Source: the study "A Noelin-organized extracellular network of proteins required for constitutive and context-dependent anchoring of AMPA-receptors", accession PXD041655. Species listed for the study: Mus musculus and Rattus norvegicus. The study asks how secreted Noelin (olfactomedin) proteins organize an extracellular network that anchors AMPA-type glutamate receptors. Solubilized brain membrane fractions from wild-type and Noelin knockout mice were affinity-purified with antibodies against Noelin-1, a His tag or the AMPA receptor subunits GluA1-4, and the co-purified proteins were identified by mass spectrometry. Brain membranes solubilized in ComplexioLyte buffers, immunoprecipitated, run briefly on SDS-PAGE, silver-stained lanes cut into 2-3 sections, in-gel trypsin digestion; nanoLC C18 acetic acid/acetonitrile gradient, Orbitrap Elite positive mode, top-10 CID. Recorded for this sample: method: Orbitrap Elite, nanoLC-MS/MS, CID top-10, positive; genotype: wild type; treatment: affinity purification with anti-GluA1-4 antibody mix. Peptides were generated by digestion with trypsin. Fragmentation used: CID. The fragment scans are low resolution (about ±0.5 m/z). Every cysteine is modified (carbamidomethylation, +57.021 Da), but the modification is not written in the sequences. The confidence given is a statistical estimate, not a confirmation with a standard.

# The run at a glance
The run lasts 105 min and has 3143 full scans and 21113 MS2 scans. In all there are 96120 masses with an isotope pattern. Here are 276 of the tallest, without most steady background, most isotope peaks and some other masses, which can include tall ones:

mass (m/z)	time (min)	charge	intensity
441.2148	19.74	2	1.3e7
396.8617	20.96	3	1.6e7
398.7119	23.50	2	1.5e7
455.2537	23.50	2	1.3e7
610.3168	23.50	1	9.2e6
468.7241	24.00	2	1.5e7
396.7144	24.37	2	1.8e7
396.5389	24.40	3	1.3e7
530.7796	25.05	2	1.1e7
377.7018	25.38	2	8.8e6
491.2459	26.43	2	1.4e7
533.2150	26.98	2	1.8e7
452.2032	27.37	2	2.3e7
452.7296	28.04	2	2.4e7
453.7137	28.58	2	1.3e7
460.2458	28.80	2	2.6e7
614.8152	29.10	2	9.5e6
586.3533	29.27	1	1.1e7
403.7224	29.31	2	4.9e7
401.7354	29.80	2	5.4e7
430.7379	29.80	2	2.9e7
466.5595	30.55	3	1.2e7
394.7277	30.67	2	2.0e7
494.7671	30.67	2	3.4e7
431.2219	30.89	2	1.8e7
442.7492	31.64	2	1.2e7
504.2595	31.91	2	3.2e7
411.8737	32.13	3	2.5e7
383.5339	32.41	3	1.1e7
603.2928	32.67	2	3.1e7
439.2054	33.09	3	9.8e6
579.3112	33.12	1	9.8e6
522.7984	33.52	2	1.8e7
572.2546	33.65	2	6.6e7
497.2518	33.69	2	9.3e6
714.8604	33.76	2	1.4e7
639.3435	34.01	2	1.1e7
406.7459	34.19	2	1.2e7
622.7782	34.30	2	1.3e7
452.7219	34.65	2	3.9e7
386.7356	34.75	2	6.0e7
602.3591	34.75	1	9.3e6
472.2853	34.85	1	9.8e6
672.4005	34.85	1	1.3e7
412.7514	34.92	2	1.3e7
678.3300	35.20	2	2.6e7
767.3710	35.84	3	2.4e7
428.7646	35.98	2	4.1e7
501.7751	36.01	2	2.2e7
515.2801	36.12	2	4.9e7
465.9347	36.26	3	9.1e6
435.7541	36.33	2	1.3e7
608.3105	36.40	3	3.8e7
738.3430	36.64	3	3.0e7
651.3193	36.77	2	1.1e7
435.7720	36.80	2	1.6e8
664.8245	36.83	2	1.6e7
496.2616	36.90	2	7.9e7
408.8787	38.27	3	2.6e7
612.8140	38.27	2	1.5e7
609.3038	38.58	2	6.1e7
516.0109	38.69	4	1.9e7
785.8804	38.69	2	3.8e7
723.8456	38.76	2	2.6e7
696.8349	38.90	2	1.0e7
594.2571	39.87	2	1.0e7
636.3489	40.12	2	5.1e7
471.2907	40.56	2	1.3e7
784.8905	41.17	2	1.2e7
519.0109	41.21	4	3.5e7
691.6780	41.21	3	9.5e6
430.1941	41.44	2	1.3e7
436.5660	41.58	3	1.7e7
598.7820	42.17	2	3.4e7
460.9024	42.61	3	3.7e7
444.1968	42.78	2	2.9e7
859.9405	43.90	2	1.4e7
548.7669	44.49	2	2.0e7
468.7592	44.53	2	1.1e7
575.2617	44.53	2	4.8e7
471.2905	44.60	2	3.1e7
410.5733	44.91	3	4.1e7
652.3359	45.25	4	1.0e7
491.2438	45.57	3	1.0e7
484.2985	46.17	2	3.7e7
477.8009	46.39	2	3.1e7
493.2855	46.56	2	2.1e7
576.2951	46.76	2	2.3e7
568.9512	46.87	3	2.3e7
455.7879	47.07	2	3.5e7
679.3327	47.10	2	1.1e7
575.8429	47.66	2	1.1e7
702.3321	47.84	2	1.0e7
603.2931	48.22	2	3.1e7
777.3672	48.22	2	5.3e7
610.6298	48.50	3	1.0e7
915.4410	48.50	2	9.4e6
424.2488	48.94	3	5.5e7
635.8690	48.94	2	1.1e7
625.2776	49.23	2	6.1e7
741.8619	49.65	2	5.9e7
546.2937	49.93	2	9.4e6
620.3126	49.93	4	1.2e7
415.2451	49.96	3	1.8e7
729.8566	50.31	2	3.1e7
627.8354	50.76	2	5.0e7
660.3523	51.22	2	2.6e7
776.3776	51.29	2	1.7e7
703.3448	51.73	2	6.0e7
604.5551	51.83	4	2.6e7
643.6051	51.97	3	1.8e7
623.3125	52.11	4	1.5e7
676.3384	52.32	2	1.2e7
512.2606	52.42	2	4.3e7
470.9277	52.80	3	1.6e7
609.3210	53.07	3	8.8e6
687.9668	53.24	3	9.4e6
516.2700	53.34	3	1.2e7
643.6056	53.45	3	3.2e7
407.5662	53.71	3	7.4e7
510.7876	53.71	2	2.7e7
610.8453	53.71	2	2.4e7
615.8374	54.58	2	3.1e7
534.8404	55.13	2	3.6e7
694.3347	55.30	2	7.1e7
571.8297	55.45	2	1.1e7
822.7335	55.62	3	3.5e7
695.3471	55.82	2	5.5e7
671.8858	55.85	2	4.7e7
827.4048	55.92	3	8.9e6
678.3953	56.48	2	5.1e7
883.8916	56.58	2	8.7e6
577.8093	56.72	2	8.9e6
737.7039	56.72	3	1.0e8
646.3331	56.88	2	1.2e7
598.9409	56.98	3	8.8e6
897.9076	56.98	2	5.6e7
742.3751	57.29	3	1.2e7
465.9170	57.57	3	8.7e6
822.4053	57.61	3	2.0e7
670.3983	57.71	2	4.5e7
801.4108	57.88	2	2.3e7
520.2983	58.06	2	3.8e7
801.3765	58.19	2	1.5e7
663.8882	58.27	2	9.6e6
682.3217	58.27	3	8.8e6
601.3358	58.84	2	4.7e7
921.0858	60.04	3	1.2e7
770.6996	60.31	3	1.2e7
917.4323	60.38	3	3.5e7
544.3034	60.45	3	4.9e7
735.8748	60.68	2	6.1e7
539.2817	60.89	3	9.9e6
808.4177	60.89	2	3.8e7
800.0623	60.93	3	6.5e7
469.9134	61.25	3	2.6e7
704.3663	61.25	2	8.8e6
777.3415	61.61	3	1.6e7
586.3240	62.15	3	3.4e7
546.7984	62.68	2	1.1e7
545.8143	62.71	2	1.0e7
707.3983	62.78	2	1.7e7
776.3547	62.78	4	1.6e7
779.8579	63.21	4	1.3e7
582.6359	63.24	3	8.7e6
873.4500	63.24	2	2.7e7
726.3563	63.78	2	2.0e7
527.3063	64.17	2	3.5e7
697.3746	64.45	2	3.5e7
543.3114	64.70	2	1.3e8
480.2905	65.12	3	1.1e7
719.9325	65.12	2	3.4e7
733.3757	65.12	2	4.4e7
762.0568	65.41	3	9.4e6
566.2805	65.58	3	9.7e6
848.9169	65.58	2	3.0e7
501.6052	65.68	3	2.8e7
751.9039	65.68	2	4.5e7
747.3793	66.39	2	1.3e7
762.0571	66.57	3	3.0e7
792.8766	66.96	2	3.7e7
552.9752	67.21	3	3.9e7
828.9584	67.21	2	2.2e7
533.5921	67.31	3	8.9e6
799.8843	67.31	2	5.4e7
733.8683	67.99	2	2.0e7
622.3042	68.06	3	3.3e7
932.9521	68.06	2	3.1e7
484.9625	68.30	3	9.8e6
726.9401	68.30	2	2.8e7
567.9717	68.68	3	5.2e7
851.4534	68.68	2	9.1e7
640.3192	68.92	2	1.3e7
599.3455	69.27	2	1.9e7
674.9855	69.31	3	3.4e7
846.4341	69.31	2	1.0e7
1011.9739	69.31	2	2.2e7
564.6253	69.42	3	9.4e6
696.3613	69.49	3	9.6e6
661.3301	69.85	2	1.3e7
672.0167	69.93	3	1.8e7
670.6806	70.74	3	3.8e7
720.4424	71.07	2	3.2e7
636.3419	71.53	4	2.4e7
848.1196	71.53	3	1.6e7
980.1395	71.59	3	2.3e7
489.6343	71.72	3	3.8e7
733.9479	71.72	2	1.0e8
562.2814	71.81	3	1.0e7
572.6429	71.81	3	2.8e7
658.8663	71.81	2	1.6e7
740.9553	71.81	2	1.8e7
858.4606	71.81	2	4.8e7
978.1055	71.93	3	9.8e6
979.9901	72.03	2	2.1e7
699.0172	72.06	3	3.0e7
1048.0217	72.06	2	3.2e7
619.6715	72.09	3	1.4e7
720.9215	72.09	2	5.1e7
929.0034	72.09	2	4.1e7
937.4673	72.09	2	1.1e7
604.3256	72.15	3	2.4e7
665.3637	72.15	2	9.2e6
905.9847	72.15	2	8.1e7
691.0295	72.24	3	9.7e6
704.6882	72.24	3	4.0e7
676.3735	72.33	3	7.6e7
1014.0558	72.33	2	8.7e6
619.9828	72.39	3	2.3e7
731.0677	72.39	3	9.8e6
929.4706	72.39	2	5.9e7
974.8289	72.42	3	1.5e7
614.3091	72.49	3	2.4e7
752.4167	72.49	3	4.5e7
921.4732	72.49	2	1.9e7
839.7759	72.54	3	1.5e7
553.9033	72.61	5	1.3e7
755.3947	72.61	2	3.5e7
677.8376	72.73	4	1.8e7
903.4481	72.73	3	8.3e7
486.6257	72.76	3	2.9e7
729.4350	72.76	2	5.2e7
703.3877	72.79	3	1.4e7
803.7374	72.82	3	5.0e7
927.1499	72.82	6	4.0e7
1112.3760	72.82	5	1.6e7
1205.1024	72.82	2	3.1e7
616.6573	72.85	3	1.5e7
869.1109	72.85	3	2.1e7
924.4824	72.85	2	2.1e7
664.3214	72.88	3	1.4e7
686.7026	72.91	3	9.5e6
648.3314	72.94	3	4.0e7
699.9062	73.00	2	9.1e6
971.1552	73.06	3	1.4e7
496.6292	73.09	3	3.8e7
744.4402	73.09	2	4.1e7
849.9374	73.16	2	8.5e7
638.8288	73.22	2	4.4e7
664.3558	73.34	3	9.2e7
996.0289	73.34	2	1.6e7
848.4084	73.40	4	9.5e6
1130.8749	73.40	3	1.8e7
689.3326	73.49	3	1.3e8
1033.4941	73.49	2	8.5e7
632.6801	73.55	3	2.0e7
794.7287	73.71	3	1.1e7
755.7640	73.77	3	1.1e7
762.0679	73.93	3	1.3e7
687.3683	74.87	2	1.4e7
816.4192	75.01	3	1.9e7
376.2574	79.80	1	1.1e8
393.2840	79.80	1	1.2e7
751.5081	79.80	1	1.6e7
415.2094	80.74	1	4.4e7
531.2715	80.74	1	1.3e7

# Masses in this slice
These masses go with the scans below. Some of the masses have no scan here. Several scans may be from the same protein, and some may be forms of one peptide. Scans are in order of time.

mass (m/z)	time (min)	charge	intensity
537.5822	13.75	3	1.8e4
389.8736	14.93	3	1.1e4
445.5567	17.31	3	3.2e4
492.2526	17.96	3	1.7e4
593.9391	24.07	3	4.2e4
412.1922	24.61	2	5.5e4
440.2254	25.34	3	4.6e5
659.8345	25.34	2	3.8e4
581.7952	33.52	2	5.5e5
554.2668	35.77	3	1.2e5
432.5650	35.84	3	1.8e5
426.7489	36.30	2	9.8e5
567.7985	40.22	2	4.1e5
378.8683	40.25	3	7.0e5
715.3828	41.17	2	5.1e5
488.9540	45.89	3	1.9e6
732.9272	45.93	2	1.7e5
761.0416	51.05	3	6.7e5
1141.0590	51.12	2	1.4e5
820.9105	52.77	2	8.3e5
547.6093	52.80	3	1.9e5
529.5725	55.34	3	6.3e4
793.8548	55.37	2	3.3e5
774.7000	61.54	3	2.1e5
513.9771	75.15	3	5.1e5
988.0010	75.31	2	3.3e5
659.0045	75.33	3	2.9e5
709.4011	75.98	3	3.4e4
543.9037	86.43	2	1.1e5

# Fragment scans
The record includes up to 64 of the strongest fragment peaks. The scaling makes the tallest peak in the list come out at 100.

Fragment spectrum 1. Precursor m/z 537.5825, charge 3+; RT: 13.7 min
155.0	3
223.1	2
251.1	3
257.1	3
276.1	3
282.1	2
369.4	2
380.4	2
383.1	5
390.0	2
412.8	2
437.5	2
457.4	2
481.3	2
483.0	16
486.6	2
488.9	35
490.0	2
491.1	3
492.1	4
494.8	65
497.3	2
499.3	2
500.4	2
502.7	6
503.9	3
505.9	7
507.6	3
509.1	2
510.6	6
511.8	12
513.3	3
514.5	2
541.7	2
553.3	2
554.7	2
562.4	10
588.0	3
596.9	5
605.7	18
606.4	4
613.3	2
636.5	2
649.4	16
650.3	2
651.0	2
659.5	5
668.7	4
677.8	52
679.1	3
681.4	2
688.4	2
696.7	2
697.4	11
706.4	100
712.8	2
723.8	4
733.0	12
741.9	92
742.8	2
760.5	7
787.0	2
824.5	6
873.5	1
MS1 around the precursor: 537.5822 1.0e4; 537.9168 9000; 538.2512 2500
Ranked matches:
  GAAGGSSTPTPQHGEEK, probability 99%
Annotation: 276.1 is y2, 824.5 is y7, 412.8 is y7++, 511.8 is y9++, 562.4 is y10++, 605.7 is y11++, 649.4 is y12++, 677.8 is y13++, 706.4 is y14++, 741.9 is y15++, 494.8 is y15+++, 257.1 is b4, 697.4 is y14-H2O++, 383.1 is b6-H2O, 733.0 is b16++ or y15-H2O++

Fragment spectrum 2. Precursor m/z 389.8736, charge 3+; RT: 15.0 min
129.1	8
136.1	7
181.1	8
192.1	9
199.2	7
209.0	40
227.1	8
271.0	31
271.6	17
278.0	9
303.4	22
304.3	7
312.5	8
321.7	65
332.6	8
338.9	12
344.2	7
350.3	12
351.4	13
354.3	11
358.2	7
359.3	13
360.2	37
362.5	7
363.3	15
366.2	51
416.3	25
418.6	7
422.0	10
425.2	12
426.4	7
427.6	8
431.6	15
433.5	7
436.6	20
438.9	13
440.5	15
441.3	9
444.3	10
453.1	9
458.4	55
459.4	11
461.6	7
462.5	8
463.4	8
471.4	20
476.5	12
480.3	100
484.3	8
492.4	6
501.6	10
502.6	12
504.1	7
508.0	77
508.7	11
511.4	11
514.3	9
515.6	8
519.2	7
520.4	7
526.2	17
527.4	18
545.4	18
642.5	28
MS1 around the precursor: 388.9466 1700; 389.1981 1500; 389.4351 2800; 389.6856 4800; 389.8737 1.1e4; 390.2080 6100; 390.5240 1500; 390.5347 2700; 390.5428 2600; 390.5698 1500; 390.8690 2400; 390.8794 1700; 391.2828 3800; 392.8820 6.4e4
Ranked matches:
  AHSETPEIRK, probability 99%
Annotation: 416.3 is y3, 545.4 is y4, 642.5 is y5, 321.7 is y5++, 480.3 is y8++, 425.2 is b4, 526.2 is b5, 433.5 is b8++, 511.4 is b9++, 129.1 is y1-H2O, 527.4 is y4-H2O, 181.1 is a2, 209.0 is b2 or y3++, 303.4 is y2 or b6-H2O++

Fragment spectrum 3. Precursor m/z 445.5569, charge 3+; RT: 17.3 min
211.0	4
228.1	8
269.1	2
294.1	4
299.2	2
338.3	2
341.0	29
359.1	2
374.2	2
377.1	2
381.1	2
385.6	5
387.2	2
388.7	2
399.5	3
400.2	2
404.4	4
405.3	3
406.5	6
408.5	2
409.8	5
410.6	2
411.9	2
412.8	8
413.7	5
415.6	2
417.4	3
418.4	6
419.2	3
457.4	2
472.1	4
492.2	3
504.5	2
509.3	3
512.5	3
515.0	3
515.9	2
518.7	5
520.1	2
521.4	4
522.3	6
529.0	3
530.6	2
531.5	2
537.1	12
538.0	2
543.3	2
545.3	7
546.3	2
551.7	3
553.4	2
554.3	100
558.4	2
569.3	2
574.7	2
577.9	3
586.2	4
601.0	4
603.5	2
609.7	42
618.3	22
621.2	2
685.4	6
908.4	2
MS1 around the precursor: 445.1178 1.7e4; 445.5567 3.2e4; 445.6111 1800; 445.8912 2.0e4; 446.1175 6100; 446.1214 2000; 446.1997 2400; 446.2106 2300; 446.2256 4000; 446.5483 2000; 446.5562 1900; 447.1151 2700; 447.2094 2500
Ranked matches:
  VQAKEEINEM[Oxidation]K, probability 99%
Annotation: 294.1 is y2, 537.1 is y4, 554.3 is y9++, 618.3 is y10++, 228.1 is b2, 685.4 is b6, 521.4 is b9++, 609.7 is y10-H2O++ or y10-NH3++, 538.0 is y4 13C

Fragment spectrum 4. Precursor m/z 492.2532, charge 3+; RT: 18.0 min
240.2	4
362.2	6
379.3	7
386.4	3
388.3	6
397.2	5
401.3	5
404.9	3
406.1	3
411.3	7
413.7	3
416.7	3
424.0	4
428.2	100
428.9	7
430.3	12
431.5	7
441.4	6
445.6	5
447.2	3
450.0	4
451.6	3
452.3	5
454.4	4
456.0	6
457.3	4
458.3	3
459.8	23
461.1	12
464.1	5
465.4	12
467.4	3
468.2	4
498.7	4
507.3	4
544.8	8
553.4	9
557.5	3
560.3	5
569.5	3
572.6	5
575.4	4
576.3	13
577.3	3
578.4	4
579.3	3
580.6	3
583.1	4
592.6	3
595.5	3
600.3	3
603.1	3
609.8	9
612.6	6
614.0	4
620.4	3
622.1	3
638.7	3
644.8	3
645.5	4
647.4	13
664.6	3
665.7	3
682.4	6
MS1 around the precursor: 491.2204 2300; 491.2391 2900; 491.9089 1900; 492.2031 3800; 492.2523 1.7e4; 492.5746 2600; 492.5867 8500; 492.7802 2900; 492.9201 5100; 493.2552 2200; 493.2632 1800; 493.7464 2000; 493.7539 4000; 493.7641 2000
Ranked matches:
  QQLKDSQADVSQK, probability 99%
Annotation: 362.2 is y3, 461.1 is y4, 576.3 is y5, 647.4 is y6, 553.4 is y10++, 609.8 is y11++, 544.8 is y10-NH3++ or y10-H2O++, 577.3 is y5 13C

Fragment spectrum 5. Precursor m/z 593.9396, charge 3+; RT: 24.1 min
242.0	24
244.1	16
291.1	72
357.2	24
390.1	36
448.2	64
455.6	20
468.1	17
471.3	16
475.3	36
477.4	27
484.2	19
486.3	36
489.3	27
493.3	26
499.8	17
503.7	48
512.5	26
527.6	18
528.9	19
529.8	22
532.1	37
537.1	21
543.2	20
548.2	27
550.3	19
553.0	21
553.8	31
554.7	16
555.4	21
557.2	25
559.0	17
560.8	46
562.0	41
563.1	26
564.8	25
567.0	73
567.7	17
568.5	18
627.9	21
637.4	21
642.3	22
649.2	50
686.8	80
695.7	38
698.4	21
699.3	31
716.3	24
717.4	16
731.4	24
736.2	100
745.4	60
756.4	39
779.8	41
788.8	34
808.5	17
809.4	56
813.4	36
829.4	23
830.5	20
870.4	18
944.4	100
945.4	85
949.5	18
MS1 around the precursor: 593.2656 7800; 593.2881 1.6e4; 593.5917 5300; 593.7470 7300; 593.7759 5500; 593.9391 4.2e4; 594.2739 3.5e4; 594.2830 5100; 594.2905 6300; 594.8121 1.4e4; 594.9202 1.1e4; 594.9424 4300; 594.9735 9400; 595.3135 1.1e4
Ranked matches:
  LRDEAGGGGGTCCVVSGK, probability 99%
Annotation: 291.1 is y3, 390.1 is y4, 489.3 is y5, 649.2 is y6, 809.4 is y7, 484.2 is y9++, 698.4 is y15++, 642.3 is b6, 699.3 is b7, 756.4 is b8, 813.4 is b9, 870.4 is b10, 486.3 is b11++, 695.7 is b14++, 745.4 is b15++, 788.8 is b16++, 471.3 is y5-H2O, 477.4 is b11-H2O++, 637.4 is b13-H2O++, 808.5 is b17-H2O++, 357.2 is a3

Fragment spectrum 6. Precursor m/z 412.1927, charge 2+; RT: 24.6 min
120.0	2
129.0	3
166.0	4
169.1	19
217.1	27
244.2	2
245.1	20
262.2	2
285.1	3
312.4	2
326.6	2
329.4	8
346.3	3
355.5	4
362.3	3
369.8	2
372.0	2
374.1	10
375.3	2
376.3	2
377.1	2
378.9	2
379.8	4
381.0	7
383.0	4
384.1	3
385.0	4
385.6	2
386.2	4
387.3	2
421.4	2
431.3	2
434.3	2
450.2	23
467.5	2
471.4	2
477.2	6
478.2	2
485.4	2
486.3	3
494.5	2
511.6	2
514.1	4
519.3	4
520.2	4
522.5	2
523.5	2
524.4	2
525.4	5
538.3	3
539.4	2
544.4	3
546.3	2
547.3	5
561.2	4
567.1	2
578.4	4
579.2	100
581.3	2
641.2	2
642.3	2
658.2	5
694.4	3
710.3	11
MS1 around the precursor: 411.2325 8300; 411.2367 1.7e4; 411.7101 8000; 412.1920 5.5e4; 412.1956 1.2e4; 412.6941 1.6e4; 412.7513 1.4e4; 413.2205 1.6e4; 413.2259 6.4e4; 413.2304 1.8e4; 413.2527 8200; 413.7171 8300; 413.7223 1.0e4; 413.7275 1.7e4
Ranked matches:
  IMEGMSR, probability 95%
Annotation: 262.2 is y2, 450.2 is y4, 579.2 is y5, 710.3 is y6, 245.1 is b2, 374.1 is b3, 431.3 is b4, 561.2 is y5-H2O, 217.1 is a2, 375.3 is b3 13C

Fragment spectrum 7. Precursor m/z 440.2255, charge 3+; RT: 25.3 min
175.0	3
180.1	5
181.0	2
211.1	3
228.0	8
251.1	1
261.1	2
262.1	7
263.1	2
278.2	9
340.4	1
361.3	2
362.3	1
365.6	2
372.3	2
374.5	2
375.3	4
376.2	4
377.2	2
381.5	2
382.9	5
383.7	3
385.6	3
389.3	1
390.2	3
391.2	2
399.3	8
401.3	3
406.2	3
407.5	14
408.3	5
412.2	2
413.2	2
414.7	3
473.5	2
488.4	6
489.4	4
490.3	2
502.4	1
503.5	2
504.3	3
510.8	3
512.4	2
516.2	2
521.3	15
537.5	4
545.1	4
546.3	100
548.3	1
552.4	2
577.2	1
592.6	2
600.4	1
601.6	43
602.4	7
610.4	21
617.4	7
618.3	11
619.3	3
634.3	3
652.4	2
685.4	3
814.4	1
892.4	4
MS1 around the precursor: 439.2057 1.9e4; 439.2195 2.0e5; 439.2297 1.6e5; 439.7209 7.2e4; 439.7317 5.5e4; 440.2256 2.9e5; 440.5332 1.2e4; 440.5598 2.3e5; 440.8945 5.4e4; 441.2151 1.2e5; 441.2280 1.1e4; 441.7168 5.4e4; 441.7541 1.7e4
Against scan 3, this peptide measures about 15.99 Da lighter. Recurring here: that scan's b2 and b6. Moved by the same mass, divided by the ion's charge: scan 3's y2 to 278.2, y4 to 521.3, y9++ to 546.3, y10++ to 610.4.
Ranked matches:
  VQAKEEINEMK, probability 99%
Annotation: 278.2 is y2, 521.3 is y4, 634.3 is y5, 892.4 is y7, 510.8 is y8++, 546.3 is y9++, 610.4 is y10++, 407.5 is y10+++, 228.0 is b2, 685.4 is b6, 390.2 is y3-NH3, 504.3 is y4-NH3, 617.4 is y5-NH3, 601.6 is y10-H2O++, 211.1 is b2-NH3, 399.3 is a4

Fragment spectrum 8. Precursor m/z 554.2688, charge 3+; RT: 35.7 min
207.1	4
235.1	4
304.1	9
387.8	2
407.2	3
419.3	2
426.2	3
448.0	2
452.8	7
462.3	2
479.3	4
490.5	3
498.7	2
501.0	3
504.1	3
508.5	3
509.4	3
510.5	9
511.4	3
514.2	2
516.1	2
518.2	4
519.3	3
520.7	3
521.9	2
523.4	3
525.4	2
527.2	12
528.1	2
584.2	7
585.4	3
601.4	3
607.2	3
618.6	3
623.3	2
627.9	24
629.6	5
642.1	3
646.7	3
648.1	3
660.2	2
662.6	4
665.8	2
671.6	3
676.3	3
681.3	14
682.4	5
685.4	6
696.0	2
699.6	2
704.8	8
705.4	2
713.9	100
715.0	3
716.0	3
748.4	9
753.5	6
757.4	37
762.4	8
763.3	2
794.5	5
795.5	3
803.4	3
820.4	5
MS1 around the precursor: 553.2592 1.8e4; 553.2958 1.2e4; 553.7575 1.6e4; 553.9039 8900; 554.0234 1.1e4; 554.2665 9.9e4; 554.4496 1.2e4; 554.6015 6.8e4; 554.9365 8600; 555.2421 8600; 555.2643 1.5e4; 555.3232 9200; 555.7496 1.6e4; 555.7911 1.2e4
Ranked matches:
  FSGDSPIHGSASTLER, probability 99%
Annotation: 304.1 is y2, 820.4 is y8, 584.2 is y11++, 627.9 is y12++, 713.9 is y14++, 757.4 is y15++, 235.1 is b2, 407.2 is b4, 748.4 is y15-H2O++, 207.1 is a2, 527.2 is y10-NH3++ or y10-H2O++

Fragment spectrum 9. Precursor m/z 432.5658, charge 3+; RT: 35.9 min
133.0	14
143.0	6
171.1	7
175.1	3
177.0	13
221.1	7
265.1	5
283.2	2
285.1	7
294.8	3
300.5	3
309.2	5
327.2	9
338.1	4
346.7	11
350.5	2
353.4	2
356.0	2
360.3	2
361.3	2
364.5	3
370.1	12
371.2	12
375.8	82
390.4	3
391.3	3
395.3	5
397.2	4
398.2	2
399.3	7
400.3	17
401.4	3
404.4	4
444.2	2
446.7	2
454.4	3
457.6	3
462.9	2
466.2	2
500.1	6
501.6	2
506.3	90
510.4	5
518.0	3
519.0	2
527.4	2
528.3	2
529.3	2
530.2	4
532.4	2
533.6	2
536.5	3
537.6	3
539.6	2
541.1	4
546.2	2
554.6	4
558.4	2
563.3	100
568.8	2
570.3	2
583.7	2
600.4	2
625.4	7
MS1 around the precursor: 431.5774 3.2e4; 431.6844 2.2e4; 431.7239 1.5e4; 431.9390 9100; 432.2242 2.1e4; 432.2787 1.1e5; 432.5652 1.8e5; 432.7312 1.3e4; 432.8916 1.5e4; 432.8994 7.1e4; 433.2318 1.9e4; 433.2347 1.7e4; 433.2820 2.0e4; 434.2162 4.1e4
Ranked matches:
  GINPADKPAWAR, probability 70%
Annotation: 175.1 is y1, 506.3 is y9++, 563.3 is y10++, 375.8 is y10+++, 171.1 is b2, 370.1 is y10-H2O+++

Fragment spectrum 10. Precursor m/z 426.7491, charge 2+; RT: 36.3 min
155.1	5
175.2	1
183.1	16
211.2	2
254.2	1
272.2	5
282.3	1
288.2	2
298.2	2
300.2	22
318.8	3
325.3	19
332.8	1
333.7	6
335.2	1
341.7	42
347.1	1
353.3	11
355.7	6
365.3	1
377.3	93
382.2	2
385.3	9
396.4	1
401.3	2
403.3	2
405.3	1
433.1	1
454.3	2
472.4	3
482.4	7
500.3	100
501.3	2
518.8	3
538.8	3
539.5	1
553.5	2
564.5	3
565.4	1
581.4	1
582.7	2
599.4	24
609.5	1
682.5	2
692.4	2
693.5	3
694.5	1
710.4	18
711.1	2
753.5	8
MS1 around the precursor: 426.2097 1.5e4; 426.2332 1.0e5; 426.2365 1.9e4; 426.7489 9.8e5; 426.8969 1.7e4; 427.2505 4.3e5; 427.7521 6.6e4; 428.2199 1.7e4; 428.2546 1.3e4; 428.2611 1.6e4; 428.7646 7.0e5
Ranked matches: none found

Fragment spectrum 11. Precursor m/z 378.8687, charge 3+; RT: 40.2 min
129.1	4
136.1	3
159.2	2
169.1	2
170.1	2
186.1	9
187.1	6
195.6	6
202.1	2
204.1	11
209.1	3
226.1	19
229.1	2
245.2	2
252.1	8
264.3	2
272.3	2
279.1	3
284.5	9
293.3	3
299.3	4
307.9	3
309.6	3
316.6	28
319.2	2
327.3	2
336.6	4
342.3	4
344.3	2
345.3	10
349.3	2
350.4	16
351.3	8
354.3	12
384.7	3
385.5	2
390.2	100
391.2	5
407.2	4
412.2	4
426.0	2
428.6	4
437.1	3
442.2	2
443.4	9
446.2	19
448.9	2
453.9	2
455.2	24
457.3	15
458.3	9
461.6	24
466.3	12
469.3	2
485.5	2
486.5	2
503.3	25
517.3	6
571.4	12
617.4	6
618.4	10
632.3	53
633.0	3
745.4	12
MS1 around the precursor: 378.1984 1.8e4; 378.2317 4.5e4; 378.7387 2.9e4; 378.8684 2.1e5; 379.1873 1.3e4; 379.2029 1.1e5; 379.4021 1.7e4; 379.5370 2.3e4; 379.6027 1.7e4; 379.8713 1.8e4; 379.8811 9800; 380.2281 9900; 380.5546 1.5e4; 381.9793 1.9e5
Ranked matches:
  KPQYDIWGK, probability 99%
Annotation: 204.1 is y2, 390.2 is y3, 195.6 is y3++, 503.3 is y4, 252.1 is y4++, 618.4 is y5, 455.2 is y7++, 226.1 is b2, 354.3 is b3, 517.3 is b4, 632.3 is b5, 316.6 is b5++, 745.4 is b6, 466.3 is b7++, 186.1 is y2-H2O, 446.2 is y7-H2O++, 209.1 is b2-NH3, 457.3 is b7-H2O++, 136.1 is imm(Y), 159.2 is imm(W)

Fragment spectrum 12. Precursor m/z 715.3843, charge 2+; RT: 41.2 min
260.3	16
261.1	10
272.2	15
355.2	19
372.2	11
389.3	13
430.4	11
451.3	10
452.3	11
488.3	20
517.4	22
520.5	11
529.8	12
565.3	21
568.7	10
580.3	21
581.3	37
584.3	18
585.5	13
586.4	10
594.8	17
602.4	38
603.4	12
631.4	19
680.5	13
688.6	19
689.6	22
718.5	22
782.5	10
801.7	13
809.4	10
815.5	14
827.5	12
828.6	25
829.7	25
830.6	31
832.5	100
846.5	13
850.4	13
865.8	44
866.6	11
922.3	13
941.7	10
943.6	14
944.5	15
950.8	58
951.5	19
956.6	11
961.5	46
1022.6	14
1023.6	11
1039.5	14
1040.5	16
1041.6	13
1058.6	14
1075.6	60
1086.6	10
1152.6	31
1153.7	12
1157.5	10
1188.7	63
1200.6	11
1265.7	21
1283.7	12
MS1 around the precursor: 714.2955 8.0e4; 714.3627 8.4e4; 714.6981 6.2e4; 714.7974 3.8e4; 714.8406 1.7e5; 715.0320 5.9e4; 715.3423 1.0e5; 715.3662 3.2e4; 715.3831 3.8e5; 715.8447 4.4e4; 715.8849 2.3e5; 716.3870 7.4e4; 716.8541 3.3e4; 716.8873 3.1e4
Ranked matches:
  QLLNENSNSGIIK, probability 99%
Annotation: 260.3 is y2, 430.4 is y4, 517.4 is y5, 631.4 is y6, 718.5 is y7, 832.5 is y8, 961.5 is y9, 1075.6 is y10, 1188.7 is y11, 594.8 is y11++, 355.2 is b3, 815.5 is y8-NH3, 944.5 is y9-NH3, 451.3 is b4-H2O, 452.3 is b4-NH3, 580.3 is b5-H2O, 581.3 is b5-NH3, 1039.5 is b10-H2O, 1040.5 is b10-NH3, 1152.6 is b11-H2O, 1265.7 is b12-H2O, 1283.7 is b12 or y12-H2O, 1041.6 is b10-NH3 13C, 1153.7 is b11-H2O 13C

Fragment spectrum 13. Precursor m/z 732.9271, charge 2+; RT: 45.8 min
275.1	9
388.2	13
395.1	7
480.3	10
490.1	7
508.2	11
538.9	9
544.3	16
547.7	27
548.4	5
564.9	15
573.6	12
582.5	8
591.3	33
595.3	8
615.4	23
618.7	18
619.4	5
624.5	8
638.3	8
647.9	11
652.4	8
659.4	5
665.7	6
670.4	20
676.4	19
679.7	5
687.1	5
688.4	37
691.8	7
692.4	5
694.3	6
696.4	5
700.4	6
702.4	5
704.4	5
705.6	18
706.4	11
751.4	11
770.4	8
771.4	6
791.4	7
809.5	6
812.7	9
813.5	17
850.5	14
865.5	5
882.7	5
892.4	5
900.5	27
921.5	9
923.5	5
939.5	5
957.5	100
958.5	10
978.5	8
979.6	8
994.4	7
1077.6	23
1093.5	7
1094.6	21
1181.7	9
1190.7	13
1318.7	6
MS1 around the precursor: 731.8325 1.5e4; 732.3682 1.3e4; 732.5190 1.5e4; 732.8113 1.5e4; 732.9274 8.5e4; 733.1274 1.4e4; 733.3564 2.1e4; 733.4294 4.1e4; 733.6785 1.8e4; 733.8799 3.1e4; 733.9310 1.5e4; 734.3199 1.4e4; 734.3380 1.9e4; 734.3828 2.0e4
Ranked matches:
  IGISHGSVVAGVIGAK, probability 99%
Annotation: 275.1 is y3, 388.2 is y4, 544.3 is y6, 615.4 is y7, 813.5 is y9, 900.5 is y10, 957.5 is y11, 1094.6 is y12, 547.7 is y12++, 1181.7 is y13, 591.3 is y13++, 647.9 is y14++, 676.4 is y15++, 508.2 is b5, 652.4 is b7, 751.4 is b8, 850.5 is b9, 921.5 is b10, 978.5 is b11, 1077.6 is b12, 1190.7 is b13, 1318.7 is b15, 696.4 is y8-H2O, 939.5 is y11-H2O, 538.9 is y12-H2O++, 480.3 is a5, 958.5 is y11 13C

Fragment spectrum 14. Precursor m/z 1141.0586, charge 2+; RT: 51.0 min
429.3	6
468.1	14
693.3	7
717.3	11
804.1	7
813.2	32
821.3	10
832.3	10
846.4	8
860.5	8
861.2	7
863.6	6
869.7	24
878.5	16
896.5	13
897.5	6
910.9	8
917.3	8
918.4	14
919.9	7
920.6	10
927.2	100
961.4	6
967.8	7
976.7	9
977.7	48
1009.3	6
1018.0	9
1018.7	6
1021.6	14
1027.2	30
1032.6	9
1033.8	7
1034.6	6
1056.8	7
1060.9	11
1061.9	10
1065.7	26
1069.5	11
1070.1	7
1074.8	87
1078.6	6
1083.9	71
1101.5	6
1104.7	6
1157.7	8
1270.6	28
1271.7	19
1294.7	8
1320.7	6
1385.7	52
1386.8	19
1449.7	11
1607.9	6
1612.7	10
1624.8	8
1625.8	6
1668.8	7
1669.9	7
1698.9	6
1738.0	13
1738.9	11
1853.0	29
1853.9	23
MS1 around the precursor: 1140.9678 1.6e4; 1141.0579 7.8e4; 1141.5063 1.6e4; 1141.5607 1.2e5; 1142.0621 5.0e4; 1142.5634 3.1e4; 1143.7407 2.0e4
Ranked matches:
  TLLTPSGPEPGAQAEGTDKSDLP, probability 99%
Annotation: 832.3 is y8, 961.4 is y9, 1385.7 is y14, 693.3 is y14++, 1668.8 is y17, 1853.0 is y19, 927.2 is y19++, 977.7 is y20++, 429.3 is b4, 896.5 is b9, 1320.7 is b14, 1449.7 is b15, 1607.9 is b17, 1027.2 is b21++, 1083.9 is b22++, 1270.6 is y13-H2O, 1074.8 is b22-H2O++, 878.5 is b9-H2O or y18++, 1032.6 is y10 or b11-H2O, 897.5 is b9 13C, 1271.7 is y13-H2O 13C, 1386.8 is y14 13C, 1669.9 is y17 13C, 1853.9 is y19 13C

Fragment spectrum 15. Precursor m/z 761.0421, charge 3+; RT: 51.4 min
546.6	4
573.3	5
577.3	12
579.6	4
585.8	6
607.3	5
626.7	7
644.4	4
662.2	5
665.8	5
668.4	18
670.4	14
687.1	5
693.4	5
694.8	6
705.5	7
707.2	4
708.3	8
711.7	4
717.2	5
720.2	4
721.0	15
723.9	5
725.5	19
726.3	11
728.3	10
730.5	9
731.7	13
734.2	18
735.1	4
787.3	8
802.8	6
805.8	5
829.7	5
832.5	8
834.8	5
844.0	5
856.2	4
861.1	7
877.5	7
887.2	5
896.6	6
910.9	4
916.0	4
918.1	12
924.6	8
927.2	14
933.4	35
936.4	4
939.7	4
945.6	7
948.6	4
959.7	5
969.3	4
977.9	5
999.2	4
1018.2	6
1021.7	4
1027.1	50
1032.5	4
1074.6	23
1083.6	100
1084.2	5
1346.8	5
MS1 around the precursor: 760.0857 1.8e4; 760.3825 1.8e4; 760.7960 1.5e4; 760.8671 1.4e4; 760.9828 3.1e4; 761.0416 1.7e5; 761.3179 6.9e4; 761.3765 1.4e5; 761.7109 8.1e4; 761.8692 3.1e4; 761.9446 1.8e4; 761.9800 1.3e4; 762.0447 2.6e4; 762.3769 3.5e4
The same neutral mass as scan 14, at another charge and at about the same time. The peaks in common include that scan's b21++, b22++, y8, y14++ and y19++.
Ranked matches:
  TLLTPSGPEPGAQAEGTDKSDLP, probability 99%
Annotation: 832.5 is y8, 1032.5 is y10, 693.4 is y14++, 927.2 is y19++, 670.4 is b7, 725.5 is b15++, 1027.1 is b21++, 1083.6 is b22++, 918.1 is y19-H2O++, 1074.6 is b22-H2O++

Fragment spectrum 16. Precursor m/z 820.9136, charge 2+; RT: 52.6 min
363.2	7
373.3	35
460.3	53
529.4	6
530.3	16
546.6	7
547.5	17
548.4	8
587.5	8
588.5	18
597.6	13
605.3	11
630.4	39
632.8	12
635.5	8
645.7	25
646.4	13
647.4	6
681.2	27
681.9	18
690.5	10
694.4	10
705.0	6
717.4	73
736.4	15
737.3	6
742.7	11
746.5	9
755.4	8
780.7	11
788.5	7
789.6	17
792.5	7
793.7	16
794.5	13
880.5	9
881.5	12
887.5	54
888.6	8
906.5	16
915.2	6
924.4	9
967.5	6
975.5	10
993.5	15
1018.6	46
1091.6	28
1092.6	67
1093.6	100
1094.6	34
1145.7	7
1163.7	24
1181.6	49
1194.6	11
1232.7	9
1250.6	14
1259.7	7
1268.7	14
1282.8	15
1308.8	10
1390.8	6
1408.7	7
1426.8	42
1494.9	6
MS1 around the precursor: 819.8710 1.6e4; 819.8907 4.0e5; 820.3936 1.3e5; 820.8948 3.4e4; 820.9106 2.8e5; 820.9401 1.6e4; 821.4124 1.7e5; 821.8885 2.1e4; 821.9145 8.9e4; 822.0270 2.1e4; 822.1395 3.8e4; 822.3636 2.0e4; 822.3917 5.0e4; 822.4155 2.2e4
Ranked matches:
  TIGSTYMAVSGLSPEK, probability 99%
Annotation: 373.3 is y3, 630.4 is y6, 717.4 is y7, 887.5 is y9, 1018.6 is y10, 1181.6 is y11, 1282.8 is y12, 1426.8 is y14, 924.4 is b9, 1268.7 is b13, 1494.9 is b15, 632.8 is y12-H2O++, 1408.7 is y14-H2O, 705.0 is y14-H2O++, 605.3 is b6-H2O, 736.4 is b7-H2O, 906.5 is b9-H2O, 993.5 is b10-H2O, 1250.6 is b13-H2O, 460.3 is y4 or b5, 1163.7 is b12-H2O or y11-H2O, 737.3 is b7-H2O 13C, 888.6 is y9 13C

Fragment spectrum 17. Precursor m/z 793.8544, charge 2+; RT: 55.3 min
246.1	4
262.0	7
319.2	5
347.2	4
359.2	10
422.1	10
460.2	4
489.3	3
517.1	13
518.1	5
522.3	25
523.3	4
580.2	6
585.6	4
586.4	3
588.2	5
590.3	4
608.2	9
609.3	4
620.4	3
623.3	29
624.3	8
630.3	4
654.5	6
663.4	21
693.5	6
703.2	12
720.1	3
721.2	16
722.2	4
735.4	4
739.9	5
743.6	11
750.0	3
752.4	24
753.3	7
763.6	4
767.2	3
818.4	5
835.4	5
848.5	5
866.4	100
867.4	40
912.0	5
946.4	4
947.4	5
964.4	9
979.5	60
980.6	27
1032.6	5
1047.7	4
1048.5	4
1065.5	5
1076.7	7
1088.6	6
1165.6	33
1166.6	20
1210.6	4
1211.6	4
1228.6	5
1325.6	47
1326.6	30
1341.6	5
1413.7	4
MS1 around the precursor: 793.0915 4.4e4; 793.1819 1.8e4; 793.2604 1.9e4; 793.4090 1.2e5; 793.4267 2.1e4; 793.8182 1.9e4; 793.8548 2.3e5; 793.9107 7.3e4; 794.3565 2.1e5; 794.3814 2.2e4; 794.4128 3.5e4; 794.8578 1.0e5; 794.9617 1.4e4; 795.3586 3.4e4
Ranked matches:
  TCCWINETYLAR, probability 99%
Annotation: 246.1 is y2, 359.2 is y3, 522.3 is y4, 623.3 is y5, 752.4 is y6, 866.4 is y7, 979.5 is y8, 1165.6 is y9, 1325.6 is y10, 663.4 is y10++, 743.6 is y11++, 262.0 is b2, 422.1 is b3, 608.2 is b4, 721.2 is b5, 835.4 is b6, 964.4 is b7, 1065.5 is b8, 1228.6 is b9, 1341.6 is b10, 735.4 is y6-NH3, 848.5 is y7-H2O, 590.3 is b4-H2O, 703.2 is b5-H2O, 818.4 is b6-NH3, 946.4 is b7-H2O, 947.4 is b7-NH3, 1210.6 is b9-H2O, 580.2 is a4, 523.3 is y4 13C, 609.3 is b4 13C, 624.3 is y5 13C, 722.2 is b5 13C, 753.3 is y6 13C, 867.4 is y7 13C, 980.6 is y8 13C, 1166.6 is y9 13C, 1326.6 is y10 13C

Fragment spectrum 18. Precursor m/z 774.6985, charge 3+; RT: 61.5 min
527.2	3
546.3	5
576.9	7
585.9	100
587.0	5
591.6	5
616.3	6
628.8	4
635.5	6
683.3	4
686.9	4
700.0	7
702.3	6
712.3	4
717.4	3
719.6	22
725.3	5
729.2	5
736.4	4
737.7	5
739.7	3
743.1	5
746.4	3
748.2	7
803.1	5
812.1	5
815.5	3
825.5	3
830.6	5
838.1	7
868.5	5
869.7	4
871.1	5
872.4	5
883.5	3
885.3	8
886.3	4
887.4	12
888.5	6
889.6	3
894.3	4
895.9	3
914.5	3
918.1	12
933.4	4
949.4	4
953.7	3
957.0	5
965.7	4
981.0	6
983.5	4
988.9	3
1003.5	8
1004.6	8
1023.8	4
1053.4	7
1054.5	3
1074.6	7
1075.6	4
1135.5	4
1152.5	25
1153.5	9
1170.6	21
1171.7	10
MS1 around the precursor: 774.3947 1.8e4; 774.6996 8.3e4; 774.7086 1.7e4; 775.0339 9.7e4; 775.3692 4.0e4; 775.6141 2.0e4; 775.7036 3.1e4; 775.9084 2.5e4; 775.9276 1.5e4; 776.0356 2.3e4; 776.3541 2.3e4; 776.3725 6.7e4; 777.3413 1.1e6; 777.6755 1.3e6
Ranked matches: none found

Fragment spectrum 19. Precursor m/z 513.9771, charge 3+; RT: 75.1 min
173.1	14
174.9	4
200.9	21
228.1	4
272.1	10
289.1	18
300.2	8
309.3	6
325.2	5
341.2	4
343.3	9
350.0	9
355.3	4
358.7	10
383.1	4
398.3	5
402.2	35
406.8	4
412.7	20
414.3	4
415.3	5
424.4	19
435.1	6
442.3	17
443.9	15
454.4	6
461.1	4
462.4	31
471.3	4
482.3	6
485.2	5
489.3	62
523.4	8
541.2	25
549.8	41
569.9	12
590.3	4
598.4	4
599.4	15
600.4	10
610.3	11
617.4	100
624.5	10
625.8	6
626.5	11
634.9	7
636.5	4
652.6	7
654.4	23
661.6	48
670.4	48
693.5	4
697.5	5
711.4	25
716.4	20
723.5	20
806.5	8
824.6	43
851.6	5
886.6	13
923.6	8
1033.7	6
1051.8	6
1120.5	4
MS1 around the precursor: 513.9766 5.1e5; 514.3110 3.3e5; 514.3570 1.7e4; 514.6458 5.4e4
Ranked matches:
  SLAAVVLGLVQSLNR, probability 99%
Annotation: 289.1 is y2, 402.2 is y3, 489.3 is y4, 617.4 is y5, 309.3 is y5++, 716.4 is y6, 358.7 is y6++, 415.3 is y7++, 886.6 is y8, 443.9 is y8++, 549.8 is y10++, 634.9 is y12++, 670.4 is y13++, 343.3 is b4, 442.3 is b5, 654.4 is b7, 711.4 is b8, 824.6 is b9, 412.7 is b9++, 923.6 is b10, 462.4 is b10++, 569.9 is b12++, 626.5 is b13++, 471.3 is y4-H2O, 590.3 is y11-H2O++, 661.6 is y13-H2O++, 325.2 is b4-H2O, 693.5 is b8-H2O, 806.5 is b9-H2O, 1033.7 is b11-H2O, 173.1 is a2, 414.3 is a5, 272.1 is b3 or y2-NH3, 599.4 is y11++ or y5-H2O

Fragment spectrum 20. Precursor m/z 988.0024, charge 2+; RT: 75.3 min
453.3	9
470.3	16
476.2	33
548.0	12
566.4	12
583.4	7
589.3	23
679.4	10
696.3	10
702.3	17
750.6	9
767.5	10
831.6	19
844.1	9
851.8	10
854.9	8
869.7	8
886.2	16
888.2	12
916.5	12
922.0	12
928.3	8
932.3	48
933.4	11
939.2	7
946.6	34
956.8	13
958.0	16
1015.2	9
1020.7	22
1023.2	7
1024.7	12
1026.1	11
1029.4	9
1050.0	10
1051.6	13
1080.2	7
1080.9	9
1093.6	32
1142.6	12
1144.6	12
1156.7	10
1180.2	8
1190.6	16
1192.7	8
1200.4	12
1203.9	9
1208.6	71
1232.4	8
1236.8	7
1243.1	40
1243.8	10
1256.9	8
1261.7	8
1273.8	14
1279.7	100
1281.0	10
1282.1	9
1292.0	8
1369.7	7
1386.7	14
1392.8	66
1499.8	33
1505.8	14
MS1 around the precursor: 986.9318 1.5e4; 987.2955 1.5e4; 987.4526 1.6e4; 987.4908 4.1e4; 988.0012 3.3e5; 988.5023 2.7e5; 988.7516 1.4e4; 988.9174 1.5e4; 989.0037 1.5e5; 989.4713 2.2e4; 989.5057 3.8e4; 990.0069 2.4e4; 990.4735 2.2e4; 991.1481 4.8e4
Ranked matches:
  LLNEIIADFDELLGEDR, probability 99%
Annotation: 476.2 is y4, 589.3 is y5, 702.3 is y6, 831.6 is y7, 946.6 is y8, 1093.6 is y9, 1208.6 is y10, 1279.7 is y11, 1392.8 is y12, 1505.8 is y13, 470.3 is b4, 583.4 is b5, 767.5 is b7, 1144.6 is b10, 1273.8 is b11, 1386.7 is b12, 1499.8 is b13, 1190.6 is y10-H2O, 453.3 is b4-NH3, 566.4 is b5-NH3, 679.4 is b6-NH3, 750.6 is b7-NH3, 1369.7 is b12-NH3

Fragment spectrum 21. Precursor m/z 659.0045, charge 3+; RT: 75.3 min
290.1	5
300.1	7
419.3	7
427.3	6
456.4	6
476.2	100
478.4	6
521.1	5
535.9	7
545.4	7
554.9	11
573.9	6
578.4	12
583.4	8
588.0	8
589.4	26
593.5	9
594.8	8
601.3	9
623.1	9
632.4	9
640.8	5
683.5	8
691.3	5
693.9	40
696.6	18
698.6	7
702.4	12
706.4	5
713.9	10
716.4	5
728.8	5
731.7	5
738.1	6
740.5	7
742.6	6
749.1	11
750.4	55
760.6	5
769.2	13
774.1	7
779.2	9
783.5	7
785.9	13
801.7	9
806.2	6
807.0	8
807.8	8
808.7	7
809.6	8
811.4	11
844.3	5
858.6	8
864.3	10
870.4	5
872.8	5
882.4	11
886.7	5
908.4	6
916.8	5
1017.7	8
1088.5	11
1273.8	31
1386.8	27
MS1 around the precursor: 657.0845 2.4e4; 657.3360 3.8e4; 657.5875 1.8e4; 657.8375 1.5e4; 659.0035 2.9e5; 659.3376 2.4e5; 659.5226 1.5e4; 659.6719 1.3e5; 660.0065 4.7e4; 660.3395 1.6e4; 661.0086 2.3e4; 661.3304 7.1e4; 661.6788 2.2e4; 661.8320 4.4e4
Same neutral mass as scan 20, at another charge and at about the same time. Recurring here: that scan's b5, b11, b12, y4, y5 and y6.
Ranked matches:
  LLNEIIADFDELLGEDR, probability 99%
Annotation: 290.1 is y2, 419.3 is y3, 476.2 is y4, 589.4 is y5, 702.4 is y6, 583.4 is b5, 696.6 is b6, 882.4 is b8, 1273.8 is b11, 1386.8 is b12, 693.9 is b12++, 750.4 is b13++, 779.2 is b14++

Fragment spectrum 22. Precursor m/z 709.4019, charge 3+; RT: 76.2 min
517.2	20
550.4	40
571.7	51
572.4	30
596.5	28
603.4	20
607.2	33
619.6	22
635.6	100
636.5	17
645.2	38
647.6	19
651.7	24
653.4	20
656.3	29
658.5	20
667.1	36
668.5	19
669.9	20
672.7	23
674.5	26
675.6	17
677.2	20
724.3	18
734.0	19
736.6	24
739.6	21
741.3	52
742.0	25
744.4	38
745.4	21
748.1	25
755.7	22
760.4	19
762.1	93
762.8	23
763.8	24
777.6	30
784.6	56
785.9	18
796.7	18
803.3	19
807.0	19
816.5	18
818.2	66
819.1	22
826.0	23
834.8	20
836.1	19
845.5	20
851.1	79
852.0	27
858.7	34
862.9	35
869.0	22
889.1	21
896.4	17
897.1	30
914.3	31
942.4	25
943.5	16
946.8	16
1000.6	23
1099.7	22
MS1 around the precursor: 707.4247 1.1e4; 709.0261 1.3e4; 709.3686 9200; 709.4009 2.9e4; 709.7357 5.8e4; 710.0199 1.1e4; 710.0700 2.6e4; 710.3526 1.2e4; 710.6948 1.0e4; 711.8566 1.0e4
Ranked matches:
  LPGQYSLAAVVLGLVQS[Formyl]LNR, probability 40%
Annotation: 517.2 is y4, 645.2 is y5, 744.4 is y6, 914.3 is y8, 784.6 is y15++, 550.4 is b11++, 607.2 is b12++, 635.6 is b13++, 862.9 is b17++, 896.4 is y8-H2O, 745.4 is y6 13C

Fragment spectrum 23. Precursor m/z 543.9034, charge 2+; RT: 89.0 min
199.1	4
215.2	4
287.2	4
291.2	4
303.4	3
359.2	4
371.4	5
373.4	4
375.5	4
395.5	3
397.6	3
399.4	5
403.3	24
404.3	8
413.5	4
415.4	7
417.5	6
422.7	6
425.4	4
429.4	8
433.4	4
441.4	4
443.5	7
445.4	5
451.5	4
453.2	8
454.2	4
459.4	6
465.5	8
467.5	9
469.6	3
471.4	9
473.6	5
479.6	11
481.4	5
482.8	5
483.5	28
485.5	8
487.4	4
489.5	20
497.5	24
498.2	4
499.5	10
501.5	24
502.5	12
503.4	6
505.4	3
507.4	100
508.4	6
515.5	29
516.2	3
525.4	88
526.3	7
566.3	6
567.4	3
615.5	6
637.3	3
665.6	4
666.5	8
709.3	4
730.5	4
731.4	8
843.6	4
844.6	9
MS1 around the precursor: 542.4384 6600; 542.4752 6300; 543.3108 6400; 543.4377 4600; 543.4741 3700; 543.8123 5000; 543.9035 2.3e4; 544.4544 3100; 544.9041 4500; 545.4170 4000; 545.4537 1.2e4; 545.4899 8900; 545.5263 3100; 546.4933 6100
Ranked matches: unidentified

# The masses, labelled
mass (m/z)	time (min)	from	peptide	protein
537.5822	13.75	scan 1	GAAGGSSTPTPQHGEEK	Lzts3
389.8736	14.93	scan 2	AHSETPEIRK	Mink1
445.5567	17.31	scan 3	VQAKEEINEM[Oxidation]K	Adcy8
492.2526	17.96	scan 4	QQLKDSQADVSQK	Lzts3
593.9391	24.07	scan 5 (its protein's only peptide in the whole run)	LRDEAGGGGGTCCVVSGK	Magi3 (rests on one peptide)
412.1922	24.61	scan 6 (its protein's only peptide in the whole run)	IMEGMSR	Tanc2 (rests on one peptide)
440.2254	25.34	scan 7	VQAKEEINEMK	Adcy8
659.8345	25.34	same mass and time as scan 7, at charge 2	VQAKEEINEMK	Adcy8
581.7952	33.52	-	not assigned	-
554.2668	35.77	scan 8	FSGDSPIHGSASTLER	Usp31
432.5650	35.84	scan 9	GINPADKPAWAR (uncertain)	Mink1, if the peptide is right
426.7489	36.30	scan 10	not assigned	-
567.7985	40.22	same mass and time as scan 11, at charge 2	KPQYDIWGK	Adcy8
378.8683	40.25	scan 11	KPQYDIWGK	Adcy8
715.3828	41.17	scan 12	QLLNENSNSGIIK	Adcy8
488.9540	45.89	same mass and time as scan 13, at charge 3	IGISHGSVVAGVIGAK	Adcy8
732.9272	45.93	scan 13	IGISHGSVVAGVIGAK	Adcy8
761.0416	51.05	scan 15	TLLTPSGPEPGAQAEGTDKSDLP	Adcy8
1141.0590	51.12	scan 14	TLLTPSGPEPGAQAEGTDKSDLP	Adcy8
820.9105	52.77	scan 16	TIGSTYMAVSGLSPEK	Adcy8
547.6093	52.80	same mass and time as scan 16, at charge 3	TIGSTYMAVSGLSPEK	Adcy8
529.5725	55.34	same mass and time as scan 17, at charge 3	TCCWINETYLAR	Adcy8
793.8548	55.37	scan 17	TCCWINETYLAR	Adcy8
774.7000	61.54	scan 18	not assigned	-
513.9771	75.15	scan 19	SLAAVVLGLVQSLNR	Adcy8
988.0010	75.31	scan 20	LLNEIIADFDELLGEDR	Adcy8
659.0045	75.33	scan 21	LLNEIIADFDELLGEDR	Adcy8
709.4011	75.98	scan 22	LPGQYSLAAVVLGLVQS[Formyl]LNR (only a guess)	Adcy8, if the peptide is right
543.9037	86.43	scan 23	not assigned	-

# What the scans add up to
- Scans 1 and 4: 2 peptides of Leucine zipper putative tumor suppressor 3 (Lzts3, A2AHG0). These scans cover residues 481-493 and 668-684 of its 700 residues.
- Scans 3, 7, 11, 12, 13, 14, 15, 16, 17, 19, 20 and 21: 9 peptides of Adenylate cyclase type 8 (Adcy8, P97490). These scans cover residues 772-783, 929-939, 1008-1024, 1033-1048, 1087-1111, 1189-1203, 1208-1220 and 1227-1249 of its 1249 residues. Scan 22 may belong here too.